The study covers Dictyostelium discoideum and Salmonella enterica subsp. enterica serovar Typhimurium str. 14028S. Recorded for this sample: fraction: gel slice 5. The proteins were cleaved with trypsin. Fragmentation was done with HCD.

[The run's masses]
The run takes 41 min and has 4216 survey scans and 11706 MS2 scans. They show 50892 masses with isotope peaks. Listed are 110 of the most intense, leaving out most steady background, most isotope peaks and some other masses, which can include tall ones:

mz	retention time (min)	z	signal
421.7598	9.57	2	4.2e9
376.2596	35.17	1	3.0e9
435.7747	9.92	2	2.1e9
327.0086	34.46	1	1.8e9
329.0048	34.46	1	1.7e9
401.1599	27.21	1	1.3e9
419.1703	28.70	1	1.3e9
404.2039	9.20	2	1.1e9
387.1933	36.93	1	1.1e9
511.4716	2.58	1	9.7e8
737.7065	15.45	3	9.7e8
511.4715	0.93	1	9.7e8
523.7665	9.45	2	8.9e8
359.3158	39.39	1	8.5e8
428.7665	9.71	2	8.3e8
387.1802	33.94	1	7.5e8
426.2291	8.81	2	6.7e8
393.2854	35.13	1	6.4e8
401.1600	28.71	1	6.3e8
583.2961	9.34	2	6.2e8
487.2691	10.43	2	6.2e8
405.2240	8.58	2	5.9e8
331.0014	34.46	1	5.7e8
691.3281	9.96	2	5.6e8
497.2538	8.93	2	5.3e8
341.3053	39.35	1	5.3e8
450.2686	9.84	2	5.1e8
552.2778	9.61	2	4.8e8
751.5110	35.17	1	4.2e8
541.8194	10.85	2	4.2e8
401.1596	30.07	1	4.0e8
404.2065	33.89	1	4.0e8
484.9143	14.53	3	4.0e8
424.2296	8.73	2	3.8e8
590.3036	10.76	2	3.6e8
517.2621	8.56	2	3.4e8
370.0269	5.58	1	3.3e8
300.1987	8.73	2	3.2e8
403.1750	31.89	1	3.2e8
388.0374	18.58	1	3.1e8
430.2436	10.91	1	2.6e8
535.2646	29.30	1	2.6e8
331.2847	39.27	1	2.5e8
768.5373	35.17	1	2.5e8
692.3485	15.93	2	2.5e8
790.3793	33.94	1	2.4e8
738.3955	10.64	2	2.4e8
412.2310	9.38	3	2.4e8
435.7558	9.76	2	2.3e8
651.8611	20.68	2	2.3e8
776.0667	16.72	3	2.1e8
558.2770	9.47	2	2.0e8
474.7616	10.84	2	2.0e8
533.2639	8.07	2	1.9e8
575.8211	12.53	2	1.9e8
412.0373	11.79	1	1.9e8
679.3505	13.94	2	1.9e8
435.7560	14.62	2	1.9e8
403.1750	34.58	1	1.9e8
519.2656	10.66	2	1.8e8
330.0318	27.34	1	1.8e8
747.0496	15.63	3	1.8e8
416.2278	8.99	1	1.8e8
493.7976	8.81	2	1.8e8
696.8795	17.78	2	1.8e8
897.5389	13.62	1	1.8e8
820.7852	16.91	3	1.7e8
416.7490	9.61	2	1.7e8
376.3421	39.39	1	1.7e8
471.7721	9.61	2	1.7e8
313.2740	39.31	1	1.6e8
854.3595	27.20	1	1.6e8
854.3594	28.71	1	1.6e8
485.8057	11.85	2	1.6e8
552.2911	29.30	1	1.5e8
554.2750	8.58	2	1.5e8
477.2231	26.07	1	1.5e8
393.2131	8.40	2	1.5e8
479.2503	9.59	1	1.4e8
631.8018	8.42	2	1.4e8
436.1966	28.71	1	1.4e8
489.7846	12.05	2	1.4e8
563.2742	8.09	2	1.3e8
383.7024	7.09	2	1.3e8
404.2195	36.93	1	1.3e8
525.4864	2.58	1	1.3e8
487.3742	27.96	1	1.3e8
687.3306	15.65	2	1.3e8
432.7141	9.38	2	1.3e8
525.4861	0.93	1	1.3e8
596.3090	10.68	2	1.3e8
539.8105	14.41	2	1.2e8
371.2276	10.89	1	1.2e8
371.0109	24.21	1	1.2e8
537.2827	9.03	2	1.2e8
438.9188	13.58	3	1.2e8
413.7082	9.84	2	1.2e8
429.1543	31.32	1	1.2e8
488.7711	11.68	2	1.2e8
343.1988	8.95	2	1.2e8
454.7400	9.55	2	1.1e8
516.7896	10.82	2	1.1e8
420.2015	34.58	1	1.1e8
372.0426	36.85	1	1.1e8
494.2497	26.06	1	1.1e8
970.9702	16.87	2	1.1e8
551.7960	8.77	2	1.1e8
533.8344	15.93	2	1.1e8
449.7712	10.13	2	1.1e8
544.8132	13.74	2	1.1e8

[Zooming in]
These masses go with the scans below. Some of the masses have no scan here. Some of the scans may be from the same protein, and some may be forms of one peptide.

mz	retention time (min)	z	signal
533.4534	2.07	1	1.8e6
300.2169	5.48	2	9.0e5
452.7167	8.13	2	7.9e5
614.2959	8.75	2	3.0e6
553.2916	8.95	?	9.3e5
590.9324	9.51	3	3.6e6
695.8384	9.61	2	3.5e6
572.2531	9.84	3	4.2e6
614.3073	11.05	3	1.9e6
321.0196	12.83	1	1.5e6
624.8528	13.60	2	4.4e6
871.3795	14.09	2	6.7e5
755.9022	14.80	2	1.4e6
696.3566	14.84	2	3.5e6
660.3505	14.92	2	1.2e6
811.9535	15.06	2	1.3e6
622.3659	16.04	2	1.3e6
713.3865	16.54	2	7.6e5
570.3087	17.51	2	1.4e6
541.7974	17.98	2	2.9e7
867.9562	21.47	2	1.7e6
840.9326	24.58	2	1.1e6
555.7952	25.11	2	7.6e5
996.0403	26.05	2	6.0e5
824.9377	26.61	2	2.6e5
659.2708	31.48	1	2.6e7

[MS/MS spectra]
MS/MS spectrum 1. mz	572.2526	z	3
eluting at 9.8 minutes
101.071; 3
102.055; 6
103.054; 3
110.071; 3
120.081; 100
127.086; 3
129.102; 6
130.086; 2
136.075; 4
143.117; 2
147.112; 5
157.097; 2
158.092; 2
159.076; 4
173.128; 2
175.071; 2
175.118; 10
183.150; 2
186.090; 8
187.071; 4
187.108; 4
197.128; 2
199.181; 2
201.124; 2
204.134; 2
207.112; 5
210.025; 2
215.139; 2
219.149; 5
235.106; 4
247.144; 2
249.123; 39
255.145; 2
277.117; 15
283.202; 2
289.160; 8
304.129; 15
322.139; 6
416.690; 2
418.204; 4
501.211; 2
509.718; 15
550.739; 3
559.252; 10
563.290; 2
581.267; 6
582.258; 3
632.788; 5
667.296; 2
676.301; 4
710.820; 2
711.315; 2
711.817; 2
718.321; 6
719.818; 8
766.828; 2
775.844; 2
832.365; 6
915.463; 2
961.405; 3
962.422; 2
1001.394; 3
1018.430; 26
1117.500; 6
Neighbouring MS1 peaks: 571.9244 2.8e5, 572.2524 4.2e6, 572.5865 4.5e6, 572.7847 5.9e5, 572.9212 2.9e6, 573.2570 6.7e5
Fragment matches: 175.118: y1 +R; 289.160: y2 +N; 418.204: y3 +E; 581.267: y4 +Y; 718.321: y5 +H; 832.365: y6 +N; 416.690: y6^2; 961.405: y7 +Q(+0.98); 1018.430: y8 +G; 509.718: y8^2; 1117.500: y9 +V; 559.252: y9^2; 632.788: y10^2 +F; 676.301: y11^2 +S; 719.818: y12^2 +S; 277.117: b2 +FE; 158.092: y1-NH3; 1001.394: y8-NH3; 550.739: y9-NH3^2; 667.296: y11-H2O^2; 710.820: y12-H2O^2; 249.123: a2; 129.102: internal VG-CO; 157.097: internal VG; 159.076: internal GQ(+0.98)-CO; 175.071: internal SS; 187.071: internal GQ(+0.98); 207.112: internal SF-CO; 219.149: internal FV-CO; 235.106: internal SF; 247.144: internal FV; 304.129: internal SSF-H2O; 322.139: internal SSF; 102.055: immonium E; 110.071: immonium H; 120.081: immonium F; 136.075: immonium Y
Shortlist: {"FESSFVGQ(+0.98)NHYENR": "very strong, 98%"}
From: V-type proton ATPase subunit B (vatB, Q76NU1)

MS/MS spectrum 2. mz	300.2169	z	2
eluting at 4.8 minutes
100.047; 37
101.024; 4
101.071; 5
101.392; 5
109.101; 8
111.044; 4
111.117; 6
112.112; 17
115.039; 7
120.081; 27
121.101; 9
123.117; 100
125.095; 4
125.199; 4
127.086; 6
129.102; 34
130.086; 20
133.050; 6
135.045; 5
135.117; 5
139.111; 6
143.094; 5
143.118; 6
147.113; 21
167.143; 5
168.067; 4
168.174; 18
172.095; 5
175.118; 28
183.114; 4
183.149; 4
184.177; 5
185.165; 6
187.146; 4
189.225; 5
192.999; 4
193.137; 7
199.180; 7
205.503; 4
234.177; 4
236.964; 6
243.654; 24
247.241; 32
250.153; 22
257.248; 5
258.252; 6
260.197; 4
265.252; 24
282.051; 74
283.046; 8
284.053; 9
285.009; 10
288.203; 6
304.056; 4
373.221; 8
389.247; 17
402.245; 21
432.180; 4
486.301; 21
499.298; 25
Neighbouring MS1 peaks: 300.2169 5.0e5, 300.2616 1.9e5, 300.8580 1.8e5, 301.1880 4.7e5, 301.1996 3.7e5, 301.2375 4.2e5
Fragment matches: none made
Shortlist: unassigned

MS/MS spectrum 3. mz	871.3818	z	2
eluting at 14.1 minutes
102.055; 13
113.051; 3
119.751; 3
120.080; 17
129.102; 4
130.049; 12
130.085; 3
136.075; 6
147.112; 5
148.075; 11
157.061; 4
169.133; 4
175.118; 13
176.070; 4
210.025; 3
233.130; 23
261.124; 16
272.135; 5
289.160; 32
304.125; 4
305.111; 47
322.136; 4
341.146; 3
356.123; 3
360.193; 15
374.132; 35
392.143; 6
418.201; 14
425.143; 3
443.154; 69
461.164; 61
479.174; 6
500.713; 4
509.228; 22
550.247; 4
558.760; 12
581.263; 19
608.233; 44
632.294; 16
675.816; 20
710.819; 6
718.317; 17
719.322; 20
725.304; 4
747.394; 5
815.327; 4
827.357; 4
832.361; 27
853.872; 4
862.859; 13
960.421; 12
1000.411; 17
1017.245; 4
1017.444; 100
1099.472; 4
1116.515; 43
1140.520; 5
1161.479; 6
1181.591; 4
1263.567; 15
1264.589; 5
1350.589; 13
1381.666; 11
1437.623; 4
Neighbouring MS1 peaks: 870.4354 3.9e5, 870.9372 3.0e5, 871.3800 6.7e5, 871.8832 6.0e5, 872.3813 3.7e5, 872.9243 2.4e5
Relative to scan 1, the neutral mass is about 27.01 Da heavier. Shared peaks include that scan's y1, y2, y3, y4, y5 and y6.
Fragment matches: 175.118: y1 +R; 289.160: y2 +N; 418.201: y3 +E; 581.263: y4 +Y; 718.317: y5 +H; 832.361: y6 +N; 960.421: y7 +Q; 1017.444: y8 +G; 509.228: y8^2; 1116.515: y9 +V; 558.760: y9^2; 1263.567: y10 +F; 632.294: y10^2; 1350.589: y11 +S; 675.816: y11^2; 1437.623: y12 +S; 719.322: y12^2; 176.070: b1 +(+27.99)-F; 305.111: b2 +E; 392.143: b3 +S; 479.174: b4 +S; 725.304: b6 +FV; 1161.479: b10; 272.135: y2-NH3; 815.327: y6-NH3; 1000.411: y8-NH3; 500.713: y8-NH3^2; 1099.472: y9-NH3; 550.247: y9-NH3^2; 710.819: y12-NH3^2; 374.132: b3-H2O; 461.164: b4-H2O; 608.233: b5-H2O; 148.075: a1; 862.859: precursor-NH3^2; 304.125: internal SSF-H2O; 322.136: internal SSF; 102.055: immonium E; 120.080: immonium F; 136.075: immonium Y
Shortlist: {"(+27.99)-FESSFVGQNHYENR": "strong, 90%"}
From: V-type proton ATPase subunit B (vatB, Q76NU1)

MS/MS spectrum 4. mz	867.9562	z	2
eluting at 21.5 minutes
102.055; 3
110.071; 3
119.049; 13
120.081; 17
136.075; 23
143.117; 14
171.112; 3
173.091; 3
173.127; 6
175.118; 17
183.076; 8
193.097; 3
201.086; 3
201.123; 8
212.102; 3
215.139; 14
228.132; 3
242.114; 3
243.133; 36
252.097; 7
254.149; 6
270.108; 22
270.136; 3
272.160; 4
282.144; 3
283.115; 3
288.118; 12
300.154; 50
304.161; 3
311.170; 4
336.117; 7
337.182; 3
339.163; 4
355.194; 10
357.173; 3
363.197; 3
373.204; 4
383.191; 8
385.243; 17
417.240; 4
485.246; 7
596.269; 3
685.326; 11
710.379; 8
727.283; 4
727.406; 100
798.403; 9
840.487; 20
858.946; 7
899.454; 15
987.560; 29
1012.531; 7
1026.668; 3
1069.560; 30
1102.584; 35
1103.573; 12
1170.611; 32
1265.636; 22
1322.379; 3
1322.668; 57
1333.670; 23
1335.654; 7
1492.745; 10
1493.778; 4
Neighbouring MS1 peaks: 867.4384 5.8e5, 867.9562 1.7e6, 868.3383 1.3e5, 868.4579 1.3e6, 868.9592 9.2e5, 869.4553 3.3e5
Fragment matches: 175.118: y1 +R; 304.161: y2 +E; 417.240: y3 +L; 727.406: y6 +PNV; 840.487: y7 +I; 987.560: y8 +F; 1102.584: y9 +D; 1265.636: y10 +Y; 1322.668: y11 +G; 243.133: b2 +IE; 300.154: b3 +G; 710.379: y6-NH3; 282.144: b3-H2O; 215.139: a2; 272.160: a3; 858.946: precursor-H2O^2; 143.117: internal GI-CO; 171.112: internal GI; 212.102: internal PN; 228.132: internal GIG; 311.170: internal PNV; 336.117: internal GYD; 357.173: internal EGIG; 102.055: immonium E; 120.081: immonium F; 136.075: immonium Y
Shortlist: {"IEGIGYDFIPNVLER": "very strong, 99%"}
From: Cystathionine beta-synthase (cysB, P46794)
Probable co-eluting peptide: EASIYTGITLAEYFR (2+, m/z 867.44): 201.086: b2; 288.118: b3; 485.246: y3; 685.326: y5; 899.454: y7; 1069.560: y9; 1170.611: y10; 1333.670: y11

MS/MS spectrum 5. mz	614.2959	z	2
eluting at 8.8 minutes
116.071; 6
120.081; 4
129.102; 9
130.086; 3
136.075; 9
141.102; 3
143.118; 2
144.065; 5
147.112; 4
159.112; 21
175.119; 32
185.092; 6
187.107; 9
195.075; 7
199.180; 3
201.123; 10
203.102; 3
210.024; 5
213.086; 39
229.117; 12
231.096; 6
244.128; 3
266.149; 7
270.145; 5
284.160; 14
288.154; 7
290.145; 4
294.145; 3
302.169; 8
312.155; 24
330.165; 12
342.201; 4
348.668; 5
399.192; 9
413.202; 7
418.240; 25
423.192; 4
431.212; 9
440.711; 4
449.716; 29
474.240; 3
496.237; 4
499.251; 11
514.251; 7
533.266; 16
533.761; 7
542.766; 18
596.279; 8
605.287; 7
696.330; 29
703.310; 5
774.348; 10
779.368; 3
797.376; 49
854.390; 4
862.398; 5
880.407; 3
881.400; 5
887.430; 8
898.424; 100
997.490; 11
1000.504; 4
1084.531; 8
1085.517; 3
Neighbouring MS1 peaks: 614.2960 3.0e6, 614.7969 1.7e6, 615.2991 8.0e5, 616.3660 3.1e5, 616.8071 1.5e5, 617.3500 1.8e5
Fragment matches: 175.119: y1 +R; 290.145: y2 +D; 418.240: y3 +K; 533.266: y4 +D; 696.330: y5 +Y; 348.668: y5^2; 797.376: y6 +T; 399.192: y6^2; 898.424: y7 +T; 449.716: y7^2; 997.490: y8 +V; 499.251: y8^2; 1084.531: y9 +S; 542.766: y9^2; 144.065: b1 +(+42.01)-T; 231.096: b2 +S; 330.165: b3 +V; 431.212: b4 +T; 779.368: y6-H2O; 880.407: y7-H2O; 881.400: y7-NH3; 440.711: y7-H2O^2; 533.761: y9-H2O^2; 213.086: b2-H2O; 312.155: b3-H2O; 413.202: b4-H2O; 514.251: b5-H2O; 116.071: a1; 203.102: a2; 302.169: a3; 605.287: precursor-H2O^2; 159.112: internal SV-CO; 187.107: internal SV; 201.123: internal VT; 244.128: internal DK; 270.145: internal SVT-H2O; 288.154: internal SVT; 136.075: immonium Y
Shortlist: {"(+42.01)-TSVTTYDKDR": "very strong, 99%"}
From: WD40 repeat-containing protein (utp5, Q8T2Q3)

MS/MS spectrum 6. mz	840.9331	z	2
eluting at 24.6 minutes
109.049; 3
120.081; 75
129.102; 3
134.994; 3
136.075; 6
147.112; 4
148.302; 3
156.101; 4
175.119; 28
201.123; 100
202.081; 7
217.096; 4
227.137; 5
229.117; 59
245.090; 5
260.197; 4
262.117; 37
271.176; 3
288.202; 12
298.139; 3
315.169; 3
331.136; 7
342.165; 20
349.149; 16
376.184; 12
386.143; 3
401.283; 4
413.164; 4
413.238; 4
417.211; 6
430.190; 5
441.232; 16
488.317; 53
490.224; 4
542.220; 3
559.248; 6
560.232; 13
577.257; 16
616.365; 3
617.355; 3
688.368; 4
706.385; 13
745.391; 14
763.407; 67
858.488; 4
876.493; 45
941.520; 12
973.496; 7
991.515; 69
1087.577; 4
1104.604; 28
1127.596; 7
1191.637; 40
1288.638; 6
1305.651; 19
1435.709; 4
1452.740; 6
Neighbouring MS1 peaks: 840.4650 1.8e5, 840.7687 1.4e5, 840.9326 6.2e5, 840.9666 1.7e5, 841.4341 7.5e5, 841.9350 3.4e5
Fragment matches: 175.119: y1 +R; 288.202: y2 +L; 401.283: y3 +L; 488.317: y4 +S; 706.385: y5 +W(+31.99); 763.407: y6 +G; 876.493: y7 +L; 991.515: y8 +D; 1104.604: y9 +L; 1191.637: y10 +S; 1452.740: y12 +FN; 229.117: b2 +DI; 376.184: b3 +F; 490.224: b4 +N; 577.257: b5 +S; 271.176: y2-NH3; 688.368: y5-H2O; 745.391: y6-H2O; 858.488: y7-H2O; 973.496: y8-H2O; 1087.577: y9-NH3; 1288.638: y11-NH3; 1435.709: y12-NH3; 559.248: b5-H2O; 560.232: b5-NH3; 201.123: a2; 202.081: internal NS; 262.117: internal FN; 331.136: internal FNS-H2O; 349.149: internal FNS; 430.190: internal NSLD; 120.081: immonium F
Shortlist: {"DIFNSLDLGW(+31.99)SLLR": "strong, 90%"}
From: V-type proton ATPase subunit B (vatB, Q76NU1)

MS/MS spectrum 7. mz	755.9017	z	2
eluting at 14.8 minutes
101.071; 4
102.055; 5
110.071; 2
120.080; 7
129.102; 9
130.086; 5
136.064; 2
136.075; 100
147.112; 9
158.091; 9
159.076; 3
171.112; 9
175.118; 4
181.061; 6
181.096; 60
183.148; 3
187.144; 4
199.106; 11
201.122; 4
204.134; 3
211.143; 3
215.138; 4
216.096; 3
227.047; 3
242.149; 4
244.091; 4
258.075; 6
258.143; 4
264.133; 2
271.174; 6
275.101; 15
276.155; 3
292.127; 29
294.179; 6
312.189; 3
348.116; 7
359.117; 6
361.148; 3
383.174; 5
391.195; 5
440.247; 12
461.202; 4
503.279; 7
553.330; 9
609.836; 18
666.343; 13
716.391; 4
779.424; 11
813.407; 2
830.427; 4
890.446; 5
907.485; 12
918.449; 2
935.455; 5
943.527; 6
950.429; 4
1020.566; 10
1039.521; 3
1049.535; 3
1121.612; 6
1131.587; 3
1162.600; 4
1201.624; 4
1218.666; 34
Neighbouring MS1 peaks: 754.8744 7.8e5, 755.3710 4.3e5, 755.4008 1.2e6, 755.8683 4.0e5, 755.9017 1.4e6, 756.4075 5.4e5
Fragment matches: 147.112: y1 +K; 276.155: y2 +E; 503.279: y4 +NI; 666.343: y5 +Y; 779.424: y6 +I; 907.485: y7 +Q; 1020.566: y8 +I; 1121.612: y9 +T; 1218.666: y10 +P; 609.836: y10^2; 292.127: b2 +YQ; 129.102: y1-H2O; 130.086: y1-NH3; 258.143: y2-H2O; 275.101: b2-NH3; 264.133: a2; 171.112: internal PT-CO; 181.096: internal PT-H2O; 187.144: internal TI-CO; 199.106: internal PT; 215.138: internal TI; 242.149: internal IQ; 294.179: internal PTI-H2O; 312.189: internal PTI; 391.195: internal IYN; 440.247: internal QPTI; 553.330: internal PTIQI; 716.391: internal PTIQIY; 101.071: immonium Q; 102.055: immonium E; 136.075: immonium Y
Shortlist: {"YQPTIQIYNIEK at M+1": "very strong, 99%"}
From: WD40 repeat-containing protein (utp5, Q8T2Q3)

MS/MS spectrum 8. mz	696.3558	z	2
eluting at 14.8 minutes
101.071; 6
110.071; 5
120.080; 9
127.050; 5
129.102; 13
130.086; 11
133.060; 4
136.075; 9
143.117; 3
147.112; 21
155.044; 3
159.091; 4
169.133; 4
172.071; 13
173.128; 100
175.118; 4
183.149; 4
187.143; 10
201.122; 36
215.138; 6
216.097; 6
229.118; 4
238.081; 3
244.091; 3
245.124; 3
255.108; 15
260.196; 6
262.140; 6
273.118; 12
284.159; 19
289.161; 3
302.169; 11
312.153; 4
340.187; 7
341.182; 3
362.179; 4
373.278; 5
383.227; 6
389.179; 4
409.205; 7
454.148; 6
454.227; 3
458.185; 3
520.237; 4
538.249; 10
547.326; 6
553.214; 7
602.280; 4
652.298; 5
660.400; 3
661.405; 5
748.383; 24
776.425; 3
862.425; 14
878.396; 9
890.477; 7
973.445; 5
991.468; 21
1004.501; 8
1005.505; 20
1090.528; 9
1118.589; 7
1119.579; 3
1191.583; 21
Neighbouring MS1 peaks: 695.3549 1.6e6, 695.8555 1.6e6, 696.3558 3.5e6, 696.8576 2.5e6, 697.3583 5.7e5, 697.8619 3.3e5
Fragment matches: 147.112: y1 +K; 262.140: y2 +D; 409.205: y3 +F; 538.249: y4 +E; 748.383: y6 +PI; 862.425: y7 +N; 991.468: y8 +E; 1090.528: y9 +V; 1191.583: y10 +T; 201.122: b2 +SI; 302.169: b3 +T; 129.102: y1-H2O; 130.086: y1-NH3; 520.237: y4-H2O; 284.159: b3-H2O; 383.227: b4-H2O; 173.128: a2; 187.143: internal IT-CO; 215.138: internal IT; 216.097: internal EN-CO; 229.118: internal VE; 244.091: internal EN; 340.187: internal PIE; 454.227: internal ENPI; 602.280: internal PIEFD; 120.080: immonium F
Shortlist: {"SITVENPIEFDK": "very strong, 99%"}
From: WD40 repeat-containing protein (utp5, Q8T2Q3)

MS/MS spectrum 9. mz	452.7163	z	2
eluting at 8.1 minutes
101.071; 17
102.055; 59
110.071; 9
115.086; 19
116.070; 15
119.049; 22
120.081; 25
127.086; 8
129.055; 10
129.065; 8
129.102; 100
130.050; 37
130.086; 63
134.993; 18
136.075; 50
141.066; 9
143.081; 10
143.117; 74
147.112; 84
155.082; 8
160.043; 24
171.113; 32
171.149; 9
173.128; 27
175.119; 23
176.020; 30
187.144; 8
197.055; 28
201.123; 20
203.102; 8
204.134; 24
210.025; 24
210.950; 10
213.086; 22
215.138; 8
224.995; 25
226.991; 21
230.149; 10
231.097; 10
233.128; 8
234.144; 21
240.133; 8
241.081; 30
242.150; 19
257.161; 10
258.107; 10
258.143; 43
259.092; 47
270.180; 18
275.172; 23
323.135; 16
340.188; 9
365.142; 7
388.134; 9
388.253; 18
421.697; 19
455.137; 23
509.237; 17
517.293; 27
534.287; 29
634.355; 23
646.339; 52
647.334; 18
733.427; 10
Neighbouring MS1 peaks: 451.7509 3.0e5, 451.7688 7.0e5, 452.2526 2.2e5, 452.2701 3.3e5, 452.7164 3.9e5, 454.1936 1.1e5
Fragment matches: 147.112: y1 +K; 275.172: y2 +Q; 388.253: y3 +L; 517.293: y4 +E; 646.339: y5 +E; 259.092: b2 +EE; 388.134: b3 +E; 129.102: y1-H2O; 130.086: y1-NH3; 257.161: y2-H2O; 258.143: y2-NH3; 241.081: b2-H2O; 102.055: a1; 231.097: a2; 101.071: immonium Q
Shortlist: {"EEEELQK": "very weak, 15%", "EEEEQLK": "very weak, 10%"}

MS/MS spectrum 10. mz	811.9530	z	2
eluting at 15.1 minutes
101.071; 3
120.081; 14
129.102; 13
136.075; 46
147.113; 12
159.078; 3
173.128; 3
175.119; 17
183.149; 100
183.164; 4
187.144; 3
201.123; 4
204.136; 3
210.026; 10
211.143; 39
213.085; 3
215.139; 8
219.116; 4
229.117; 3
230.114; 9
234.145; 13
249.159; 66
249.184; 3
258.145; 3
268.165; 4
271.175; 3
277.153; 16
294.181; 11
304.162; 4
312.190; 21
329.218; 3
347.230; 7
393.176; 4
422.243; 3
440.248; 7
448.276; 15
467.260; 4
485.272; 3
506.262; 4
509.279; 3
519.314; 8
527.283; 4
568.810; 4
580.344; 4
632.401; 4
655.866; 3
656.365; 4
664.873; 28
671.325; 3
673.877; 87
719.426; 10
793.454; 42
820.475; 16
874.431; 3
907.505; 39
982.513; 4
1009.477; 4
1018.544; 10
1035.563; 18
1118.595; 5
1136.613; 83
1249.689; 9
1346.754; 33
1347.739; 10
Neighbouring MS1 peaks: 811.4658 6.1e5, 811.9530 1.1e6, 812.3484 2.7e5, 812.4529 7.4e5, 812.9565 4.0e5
Fragment matches: 147.113: y1 +K; 234.145: y2 +S; 347.230: y3 +L; 448.276: y4 +T; 519.314: y5 +A; 632.401: y6 +L; 719.426: y7 +S; 820.475: y8 +T; 907.505: y9 +S; 1035.563: y10 +Q; 1136.613: y11 +T; 568.810: y11^2; 1249.689: y12 +I; 1346.754: y13 +P; 673.877: y13^2; 277.153: b2 +YI; 129.102: y1-H2O; 329.218: y3-H2O; 1018.544: y10-NH3; 509.279: y10-H2O^2; 1118.595: y11-H2O; 664.873: y13-H2O^2; 249.159: a2; 173.128: internal SL-CO; 183.149: internal IP-CO; 187.144: internal IT-CO; 201.123: internal SL; 211.143: internal IP; 215.139: internal IT; 230.114: internal TQ; 294.181: internal PIT-H2O; 312.190: internal PIT; 440.248: internal PITQ; 527.283: internal PITQS; 101.071: immonium Q; 136.075: immonium Y
Shortlist: {"YIPITQSTSLATLSK": "very strong, 99%"}
From: Cystathionine beta-synthase (cysB, P46794)

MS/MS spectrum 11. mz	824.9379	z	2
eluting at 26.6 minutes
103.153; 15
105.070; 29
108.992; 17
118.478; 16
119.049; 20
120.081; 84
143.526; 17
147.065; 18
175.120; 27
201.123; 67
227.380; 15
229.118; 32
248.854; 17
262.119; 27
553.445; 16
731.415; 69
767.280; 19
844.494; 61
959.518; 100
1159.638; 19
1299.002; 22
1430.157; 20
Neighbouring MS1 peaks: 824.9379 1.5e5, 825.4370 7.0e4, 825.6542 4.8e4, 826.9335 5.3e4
Against scan 6, this peptide measures about 31.99 Da lighter. Recurring here: scan 6's b2 and y1. Moved by the same mass: that scan's y6 to 731.415, y7 to 844.494, y8 to 959.518, y10 to 1159.638.
Fragment matches: 175.120: y1 +R; 731.415: y6; 844.494: y7 +L; 959.518: y8 +D; 1159.638: y10 +SL; 229.118: b2 +DI; 201.123: a2; 262.119: internal FN; 120.081: immonium F
Shortlist: {"DIFNSLDLGWSLLR": "strong, 90%"}
From: V-type proton ATPase subunit B (vatB, Q76NU1)

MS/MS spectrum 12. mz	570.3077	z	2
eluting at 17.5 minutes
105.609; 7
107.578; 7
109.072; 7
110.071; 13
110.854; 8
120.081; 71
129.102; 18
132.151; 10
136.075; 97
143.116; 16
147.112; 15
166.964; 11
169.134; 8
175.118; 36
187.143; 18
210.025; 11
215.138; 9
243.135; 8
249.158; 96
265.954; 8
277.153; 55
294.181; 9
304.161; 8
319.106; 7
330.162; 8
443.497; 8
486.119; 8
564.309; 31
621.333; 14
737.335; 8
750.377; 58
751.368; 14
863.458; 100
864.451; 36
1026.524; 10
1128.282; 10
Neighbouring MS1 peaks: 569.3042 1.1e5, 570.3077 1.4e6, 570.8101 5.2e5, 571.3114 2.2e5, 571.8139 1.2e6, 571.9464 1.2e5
Fragment matches: 175.118: y1 +R; 304.161: y2 +E; 564.309: y4 +FL; 750.377: y5 +E(+57.02); 863.458: y6 +L; 1026.524: y7 +Y; 277.153: b2 +LY; 249.158: a2; 215.138: internal LE-CO; 243.135: internal LE; 120.081: immonium F; 136.075: immonium Y
Shortlist: {"LYLE(+57.02)FLER": "weak, 60%", "LYLEFLE(+57.02)R": "very weak, 10%"}
From: V-type proton ATPase subunit B (vatB, Q76NU1), if the peptide is right

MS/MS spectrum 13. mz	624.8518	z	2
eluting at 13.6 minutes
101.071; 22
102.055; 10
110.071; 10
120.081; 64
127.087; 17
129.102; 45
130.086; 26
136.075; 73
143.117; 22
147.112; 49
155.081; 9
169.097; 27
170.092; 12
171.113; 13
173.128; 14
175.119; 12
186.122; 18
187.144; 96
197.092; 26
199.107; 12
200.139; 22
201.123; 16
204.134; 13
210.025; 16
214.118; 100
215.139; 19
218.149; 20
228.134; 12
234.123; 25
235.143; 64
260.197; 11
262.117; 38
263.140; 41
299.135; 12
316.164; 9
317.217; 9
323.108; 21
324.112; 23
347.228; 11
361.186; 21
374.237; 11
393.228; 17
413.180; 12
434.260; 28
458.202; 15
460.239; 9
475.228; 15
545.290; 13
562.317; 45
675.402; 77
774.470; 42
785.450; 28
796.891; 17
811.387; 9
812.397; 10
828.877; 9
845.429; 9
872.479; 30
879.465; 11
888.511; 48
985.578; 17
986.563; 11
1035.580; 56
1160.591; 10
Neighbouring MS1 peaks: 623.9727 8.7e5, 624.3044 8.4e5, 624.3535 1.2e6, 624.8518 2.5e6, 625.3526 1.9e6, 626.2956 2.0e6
Fragment matches: 147.112: y1 +K; 347.228: y3 +TV; 434.260: y4 +S; 562.317: y5 +Q; 675.402: y6 +I; 774.470: y7 +V; 888.511: y8 +N; 1035.580: y9 +F; 214.118: b2 +VN; 361.186: b3 +F; 475.228: b4 +N; 129.102: y1-H2O; 130.086: y1-NH3; 545.290: y5-NH3; 197.092: b2-NH3; 458.202: b4-NH3; 186.122: a2; 173.128: internal TV-CO; 201.123: internal TV; 234.123: internal NF-CO; 262.117: internal NF; 101.071: immonium Q; 120.081: immonium F
Shortlist: {"VNFNVIQSTVK": "very strong, 99%"}
From: WD40 repeat-containing protein (utp5, Q8T2Q3)

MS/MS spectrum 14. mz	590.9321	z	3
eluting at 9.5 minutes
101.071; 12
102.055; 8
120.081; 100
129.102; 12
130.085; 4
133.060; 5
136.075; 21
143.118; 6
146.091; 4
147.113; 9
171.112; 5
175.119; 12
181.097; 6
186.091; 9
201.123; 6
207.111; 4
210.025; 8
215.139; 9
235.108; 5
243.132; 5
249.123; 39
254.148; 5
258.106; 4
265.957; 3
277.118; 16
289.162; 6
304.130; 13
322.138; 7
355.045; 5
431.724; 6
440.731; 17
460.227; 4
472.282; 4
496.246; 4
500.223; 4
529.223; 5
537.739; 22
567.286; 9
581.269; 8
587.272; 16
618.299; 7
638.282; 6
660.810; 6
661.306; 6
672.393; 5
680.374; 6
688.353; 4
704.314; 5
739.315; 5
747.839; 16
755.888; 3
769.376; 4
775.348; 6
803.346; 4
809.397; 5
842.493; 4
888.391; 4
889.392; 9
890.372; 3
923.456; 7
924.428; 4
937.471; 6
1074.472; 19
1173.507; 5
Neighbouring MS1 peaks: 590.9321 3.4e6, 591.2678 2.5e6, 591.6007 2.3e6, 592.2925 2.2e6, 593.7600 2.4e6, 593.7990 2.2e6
Relative to scan 3, the neutral mass is about 29.03 Da heavier. Recurring here: that scan's y1, y2 and y4.
Fragment matches: 175.119: y1 +R; 289.162: y2 +N; 581.269: y4 +YE; 775.348: y5 +H(+57.02); 889.392: y6 +N; 1074.472: y8 +GQ; 537.739: y8^2; 587.272: y9^2 +V; 660.810: y10^2 +F; 747.839: y12^2 +SS; 277.118: b2 +FE; 500.223: y7-H2O^2; 529.223: y8-NH3^2; 249.123: a2; 207.111: internal SF-CO; 235.108: internal SF; 304.130: internal SSF-H2O; 322.138: internal SSF; 101.071: immonium Q; 102.055: immonium E; 120.081: immonium F; 136.075: immonium Y; 661.306: y10^2 13C
Shortlist: {"FESSFVGQNH(+57.02)YENR": "weak, 60%", "FESSFVGQNHYE(+57.02)NR": "very weak, 15%"}
From: V-type proton ATPase subunit B (vatB, Q76NU1), if the peptide is right

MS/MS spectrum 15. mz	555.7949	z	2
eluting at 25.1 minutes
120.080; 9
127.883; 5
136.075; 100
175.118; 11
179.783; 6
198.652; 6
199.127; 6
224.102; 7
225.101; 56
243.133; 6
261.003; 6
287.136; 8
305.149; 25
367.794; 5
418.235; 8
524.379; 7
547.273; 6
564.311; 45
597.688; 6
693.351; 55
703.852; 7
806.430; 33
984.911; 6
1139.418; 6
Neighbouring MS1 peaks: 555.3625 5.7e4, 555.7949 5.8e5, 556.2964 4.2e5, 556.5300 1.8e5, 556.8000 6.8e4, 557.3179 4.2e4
Fragment matches: 175.118: y1 +R; 564.311: y4 +FLE; 693.351: y5 +E; 806.430: y6 +L; 305.149: b2 +(+27.99)-LY; 418.235: b3 +L; 547.273: b4 +E; 287.136: b2-H2O; 243.133: internal LE; 120.080: immonium F; 136.075: immonium Y
Shortlist: {"(+27.99)-LYLEFLER": "strong, 85%"}
From: V-type proton ATPase subunit B (vatB, Q76NU1)

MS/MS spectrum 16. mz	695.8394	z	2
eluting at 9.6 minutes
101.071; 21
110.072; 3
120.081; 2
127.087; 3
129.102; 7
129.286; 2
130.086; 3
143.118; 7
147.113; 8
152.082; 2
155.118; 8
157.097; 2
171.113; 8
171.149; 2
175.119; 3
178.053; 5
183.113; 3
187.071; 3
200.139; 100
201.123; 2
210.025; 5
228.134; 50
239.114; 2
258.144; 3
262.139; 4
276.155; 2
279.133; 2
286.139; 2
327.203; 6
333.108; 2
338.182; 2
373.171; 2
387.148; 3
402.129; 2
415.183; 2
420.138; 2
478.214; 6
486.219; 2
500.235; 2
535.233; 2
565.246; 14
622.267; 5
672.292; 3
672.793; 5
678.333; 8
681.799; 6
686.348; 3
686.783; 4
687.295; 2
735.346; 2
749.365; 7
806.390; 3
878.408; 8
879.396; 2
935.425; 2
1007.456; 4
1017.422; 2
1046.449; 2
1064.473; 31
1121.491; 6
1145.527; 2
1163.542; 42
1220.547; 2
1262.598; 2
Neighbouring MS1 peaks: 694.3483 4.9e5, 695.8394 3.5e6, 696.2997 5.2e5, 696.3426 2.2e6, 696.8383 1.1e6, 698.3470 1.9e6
Fragment matches: 147.113: y1 +K; 262.139: y2 +D; 478.214: y4 +SE; 565.246: y5 +S; 678.333: y6 +L; 749.365: y7 +A; 878.408: y8 +E; 1007.456: y9 +E; 1064.473: y10 +G; 1163.542: y11 +V; 228.134: b2 +(+57.02)-AV; 327.203: b3 +V; 129.102: y1-H2O; 130.086: y1-NH3; 373.171: y3-H2O; 1145.527: y11-H2O; 101.071: a1; 200.139: a2; 157.097: internal VG; 183.113: internal LS-H2O; 187.071: internal GE; 201.123: internal LS; 286.139: internal VGE; 387.148: internal GEEA; 415.183: internal VGEE
Shortlist: {"(+57.02)-AVVGEEALSSEDK": "moderate, 65%"}
From: V-type proton ATPase subunit B (vatB, Q76NU1), if the peptide is right

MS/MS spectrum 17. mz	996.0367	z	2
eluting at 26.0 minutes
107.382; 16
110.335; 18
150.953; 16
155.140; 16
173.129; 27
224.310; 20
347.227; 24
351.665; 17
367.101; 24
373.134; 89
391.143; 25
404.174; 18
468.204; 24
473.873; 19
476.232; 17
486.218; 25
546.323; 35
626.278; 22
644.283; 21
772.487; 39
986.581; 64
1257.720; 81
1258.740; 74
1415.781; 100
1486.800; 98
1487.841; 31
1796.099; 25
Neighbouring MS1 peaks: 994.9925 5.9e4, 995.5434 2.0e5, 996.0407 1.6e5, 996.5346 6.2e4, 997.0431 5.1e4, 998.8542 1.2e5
Fragment matches: 347.227: y3 +SLK; 546.323: y5 +AQ; 772.487: y7 +LI; 986.581: y9 +VD; 391.143: b4; 373.134: b4-H2O; 486.218: b5-H2O; 644.283: b7-H2O
Shortlist: {"STDSIASAGTIVDLIAQSLK at M+1": "strong, 90%"}
From: WD40 repeat-containing protein (utp5, Q8T2Q3)

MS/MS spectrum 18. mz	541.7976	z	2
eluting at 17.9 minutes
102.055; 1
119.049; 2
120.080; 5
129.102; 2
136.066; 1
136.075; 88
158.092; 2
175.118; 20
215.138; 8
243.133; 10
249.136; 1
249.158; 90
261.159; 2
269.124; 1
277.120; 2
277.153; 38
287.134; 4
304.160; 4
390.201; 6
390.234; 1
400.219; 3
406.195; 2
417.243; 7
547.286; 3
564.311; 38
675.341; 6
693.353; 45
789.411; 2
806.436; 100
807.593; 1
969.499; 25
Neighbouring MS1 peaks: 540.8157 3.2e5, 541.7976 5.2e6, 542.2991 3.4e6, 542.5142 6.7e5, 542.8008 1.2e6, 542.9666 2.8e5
Compared with scan 15, this peptide measures about 27.99 Da lighter. The peaks in common include scan 15's y1, y4, y5 and y6. Shifted by that mass: scan 15's b2 to 277.153, b3 to 390.234.
Fragment matches: 175.118: y1 +R; 304.160: y2 +E; 417.243: y3 +L; 564.311: y4 +F; 693.353: y5 +E; 806.436: y6 +L; 969.499: y7 +Y; 277.153: b2 +LY; 390.234: b3 +L; 158.092: y1-NH3; 287.134: y2-NH3; 400.219: y3-NH3; 547.286: y4-NH3; 675.341: y5-H2O; 789.411: y6-NH3; 249.158: a2; 215.138: internal LE-CO; 243.133: internal LE; 261.159: internal FL; 390.201: internal LEF; 406.195: internal YLE; 102.055: immonium E; 120.080: immonium F; 136.075: immonium Y
Shortlist: {"LYLEFLER": "very strong, 99%"}
From: V-type proton ATPase subunit B (vatB, Q76NU1)

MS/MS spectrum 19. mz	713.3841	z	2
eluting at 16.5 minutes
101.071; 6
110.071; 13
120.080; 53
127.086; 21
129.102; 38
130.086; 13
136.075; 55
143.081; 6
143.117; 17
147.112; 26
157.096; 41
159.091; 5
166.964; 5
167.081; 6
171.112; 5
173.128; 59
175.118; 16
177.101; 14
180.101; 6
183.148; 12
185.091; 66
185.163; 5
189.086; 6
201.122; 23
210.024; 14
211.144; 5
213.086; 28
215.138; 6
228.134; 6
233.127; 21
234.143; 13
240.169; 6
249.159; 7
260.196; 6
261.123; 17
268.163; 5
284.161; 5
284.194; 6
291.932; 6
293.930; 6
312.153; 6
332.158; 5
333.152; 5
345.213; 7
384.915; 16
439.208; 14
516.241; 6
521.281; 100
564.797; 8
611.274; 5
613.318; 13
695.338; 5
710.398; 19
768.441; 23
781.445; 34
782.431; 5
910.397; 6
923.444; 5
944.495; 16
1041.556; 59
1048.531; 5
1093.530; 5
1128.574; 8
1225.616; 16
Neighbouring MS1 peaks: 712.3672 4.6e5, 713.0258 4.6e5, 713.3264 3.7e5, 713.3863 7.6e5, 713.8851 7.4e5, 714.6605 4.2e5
Fragment matches: 147.112: y1 +K; 234.143: y2 +S; 710.398: y6; 781.445: y7 +A; 944.495: y8 +Y; 1041.556: y9 +P; 521.281: y9^2; 1128.574: y10 +S; 564.797: y10^2; 613.318: y11^2 +P; 201.122: b2 +SL; 129.102: y1-H2O; 130.086: y1-NH3; 173.128: a2; 157.096: internal PS-CO; 167.081: internal PS-H2O; 183.148: internal LP-CO; 185.091: internal PS; 211.144: internal LP; 233.127: internal PY-CO; 261.123: internal PY; 332.158: internal PYA; 516.241: internal PSPYA; 695.338: internal PYAYSL; 136.075: immonium Y
Shortlist: {"SLPSPYAYSLLSK": "very strong, 99%"}
From: WD40 repeat-containing protein (utp5, Q8T2Q3)

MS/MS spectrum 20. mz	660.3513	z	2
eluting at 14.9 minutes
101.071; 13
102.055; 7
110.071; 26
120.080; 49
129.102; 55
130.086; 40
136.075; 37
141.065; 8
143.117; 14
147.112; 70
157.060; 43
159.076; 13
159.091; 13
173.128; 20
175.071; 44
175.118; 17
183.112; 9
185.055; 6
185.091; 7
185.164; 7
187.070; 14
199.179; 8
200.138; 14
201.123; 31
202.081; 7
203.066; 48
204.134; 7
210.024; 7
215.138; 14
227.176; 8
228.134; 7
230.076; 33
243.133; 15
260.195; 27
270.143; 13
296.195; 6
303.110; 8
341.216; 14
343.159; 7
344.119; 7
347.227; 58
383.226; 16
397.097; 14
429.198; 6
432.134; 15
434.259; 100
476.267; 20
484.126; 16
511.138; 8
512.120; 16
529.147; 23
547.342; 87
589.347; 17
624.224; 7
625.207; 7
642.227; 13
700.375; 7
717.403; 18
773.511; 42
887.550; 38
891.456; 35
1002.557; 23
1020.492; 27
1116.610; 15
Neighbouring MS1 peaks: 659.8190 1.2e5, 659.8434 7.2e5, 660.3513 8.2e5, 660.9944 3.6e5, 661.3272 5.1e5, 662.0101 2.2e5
Fragment matches: 147.112: y1 +K; 260.195: y2 +I; 347.227: y3 +S; 434.259: y4 +S; 547.342: y5 +L; 773.511: y7 +LL; 887.550: y8 +N; 1116.610: y10 +ND; 203.066: b2 +SD; 432.134: b4 +ND; 129.102: y1-H2O; 130.086: y1-NH3; 185.055: b2-H2O; 529.147: b5-NH3; 642.227: b6-NH3; 175.071: a2; 173.128: internal LS-CO; 183.112: internal LS-H2O; 199.179: internal LL-CO; 200.138: internal NL-CO; 201.123: internal LS; 202.081: internal DN-CO; 227.176: internal LL; 228.134: internal NL; 230.076: internal DN; 341.216: internal NLL; 343.159: internal DNL; 344.119: internal NDN
Shortlist: {"SDNDNLLLSSIK at M+1": "strong, 90%"}
From: WD40 repeat-containing protein (utp5, Q8T2Q3)

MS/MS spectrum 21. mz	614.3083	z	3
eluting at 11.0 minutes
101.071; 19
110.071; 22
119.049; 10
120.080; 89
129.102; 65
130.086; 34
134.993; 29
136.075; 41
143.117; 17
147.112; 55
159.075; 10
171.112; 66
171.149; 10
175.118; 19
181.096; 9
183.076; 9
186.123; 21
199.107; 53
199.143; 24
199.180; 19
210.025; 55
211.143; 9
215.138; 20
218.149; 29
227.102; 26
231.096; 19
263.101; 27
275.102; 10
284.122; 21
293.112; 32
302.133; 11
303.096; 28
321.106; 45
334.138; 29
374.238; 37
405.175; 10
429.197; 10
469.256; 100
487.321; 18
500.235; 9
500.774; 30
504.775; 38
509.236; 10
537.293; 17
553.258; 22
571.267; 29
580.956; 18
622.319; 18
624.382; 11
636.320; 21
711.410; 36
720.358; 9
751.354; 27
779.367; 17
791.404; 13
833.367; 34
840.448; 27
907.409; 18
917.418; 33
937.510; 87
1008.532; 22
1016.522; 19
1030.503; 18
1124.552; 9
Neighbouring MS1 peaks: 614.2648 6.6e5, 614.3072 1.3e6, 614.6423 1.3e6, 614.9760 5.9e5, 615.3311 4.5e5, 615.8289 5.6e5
Fragment matches: 147.112: y1 +K; 218.149: y2 +A; 374.238: y4 +GV; 487.321: y5 +I; 624.382: y6 +H; 711.410: y7 +S; 840.448: y8 +E; 937.510: y9 +P; 469.256: y9^2; 1008.532: y10 +A; 504.775: y10^2; 199.107: b2 +TP; 429.197: b4 +TE; 500.235: b5 +A; 571.267: b6 +A; 833.367: b8 +FD; 129.102: y1-H2O; 130.086: y1-NH3; 181.096: b2-H2O; 553.258: b6-H2O; 171.112: a2; 227.102: internal PE; 231.096: internal TE; 263.101: internal FD; 284.122: internal DAP; 302.133: internal TEA; 334.138: internal AFD; 405.175: internal AAFD; 110.071: immonium H; 120.080: immonium F
Shortlist: {"TPTEAAFDAPESHIGVAK": "very strong, 99%"}
From: Cystathionine beta-synthase (cysB, P46794)

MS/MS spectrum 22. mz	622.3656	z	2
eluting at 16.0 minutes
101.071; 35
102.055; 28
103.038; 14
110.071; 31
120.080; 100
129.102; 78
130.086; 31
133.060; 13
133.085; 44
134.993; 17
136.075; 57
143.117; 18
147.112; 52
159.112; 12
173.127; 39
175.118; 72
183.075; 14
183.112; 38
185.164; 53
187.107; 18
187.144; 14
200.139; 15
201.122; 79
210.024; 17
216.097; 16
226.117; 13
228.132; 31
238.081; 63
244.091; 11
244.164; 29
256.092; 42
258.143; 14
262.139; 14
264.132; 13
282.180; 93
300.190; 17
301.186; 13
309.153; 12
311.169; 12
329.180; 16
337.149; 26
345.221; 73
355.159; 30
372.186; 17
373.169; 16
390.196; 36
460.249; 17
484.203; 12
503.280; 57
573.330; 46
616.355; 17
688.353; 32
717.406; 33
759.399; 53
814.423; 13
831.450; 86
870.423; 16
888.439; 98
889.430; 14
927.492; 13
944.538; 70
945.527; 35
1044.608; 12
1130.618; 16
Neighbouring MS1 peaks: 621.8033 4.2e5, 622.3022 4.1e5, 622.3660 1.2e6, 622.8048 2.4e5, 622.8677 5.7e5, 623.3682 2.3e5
Fragment matches: 147.112: y1 +K; 262.139: y2 +D; 390.196: y3 +Q; 503.280: y4 +I; 717.406: y6 +TI; 831.450: y7 +N; 944.538: y8 +L; 201.122: b2 +LS; 300.190: b3 +V; 129.102: y1-H2O; 130.086: y1-NH3; 372.186: y3-H2O; 373.169: y3-NH3; 814.423: y7-NH3; 183.112: b2-H2O; 282.180: b3-H2O; 173.127: a2; 311.169: internal LNT-H2O; 329.180: internal LNT; 101.071: immonium Q
Shortlist: {"LSVLNTIIQDK": "very strong, 99%"}
From: WD40 repeat-containing protein (utp5, Q8T2Q3)

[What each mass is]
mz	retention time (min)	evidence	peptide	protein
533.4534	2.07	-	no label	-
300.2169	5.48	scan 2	no label	-
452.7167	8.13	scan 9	EEEELQK (only a guess)	-
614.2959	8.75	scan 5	(+42.01)-TSVTTYDKDR	utp5
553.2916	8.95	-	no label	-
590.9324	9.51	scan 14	FESSFVGQNH(+57.02)YENR (uncertain)	vatB, if the peptide is right
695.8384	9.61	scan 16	(+57.02)-AVVGEEALSSEDK (uncertain)	vatB, if the peptide is right
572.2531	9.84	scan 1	FESSFVGQ(+0.98)NHYENR	vatB
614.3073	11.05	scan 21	TPTEAAFDAPESHIGVAK	cysB
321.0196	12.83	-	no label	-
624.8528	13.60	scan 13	VNFNVIQSTVK	utp5
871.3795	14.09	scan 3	(+27.99)-FESSFVGQNHYENR	vatB
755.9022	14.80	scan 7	YQPTIQIYNIEK at M+1	utp5
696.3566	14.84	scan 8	SITVENPIEFDK	utp5
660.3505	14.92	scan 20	SDNDNLLLSSIK at M+1	utp5
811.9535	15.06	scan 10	YIPITQSTSLATLSK	cysB
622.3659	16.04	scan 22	LSVLNTIIQDK	utp5
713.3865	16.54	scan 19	SLPSPYAYSLLSK	utp5
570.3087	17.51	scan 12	LYLE(+57.02)FLER (uncertain)	vatB, if the peptide is right
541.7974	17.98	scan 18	LYLEFLER	vatB
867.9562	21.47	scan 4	IEGIGYDFIPNVLER	cysB
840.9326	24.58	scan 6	DIFNSLDLGW(+31.99)SLLR	vatB
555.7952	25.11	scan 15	(+27.99)-LYLEFLER	vatB
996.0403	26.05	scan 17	STDSIASAGTIVDLIAQSLK at M+1	utp5
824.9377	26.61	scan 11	DIFNSLDLGWSLLR	vatB
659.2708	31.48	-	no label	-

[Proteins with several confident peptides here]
- Scans 1, 3, 6, 11, 15 and 18: 3 peptides of V-type proton ATPase subunit B (vatB, Q76NU1). These scans cover residues 427-462 of its 493 residues. Scans 12, 14 and 16 may belong here too.
- Scans 4, 10 and 21: 3 peptides of Cystathionine beta-synthase (cysB, P46794). These scans cover residues 145-162, 256-270 and 448-462 of its 498 residues.
- Scans 5, 7, 8, 13, 17, 19, 20 and 22: 8 peptides of WD40 repeat-containing protein (utp5, Q8T2Q3). These scans cover residues 2-11, 194-205, 323-334, 371-426 and 466-476 of its 569 residues.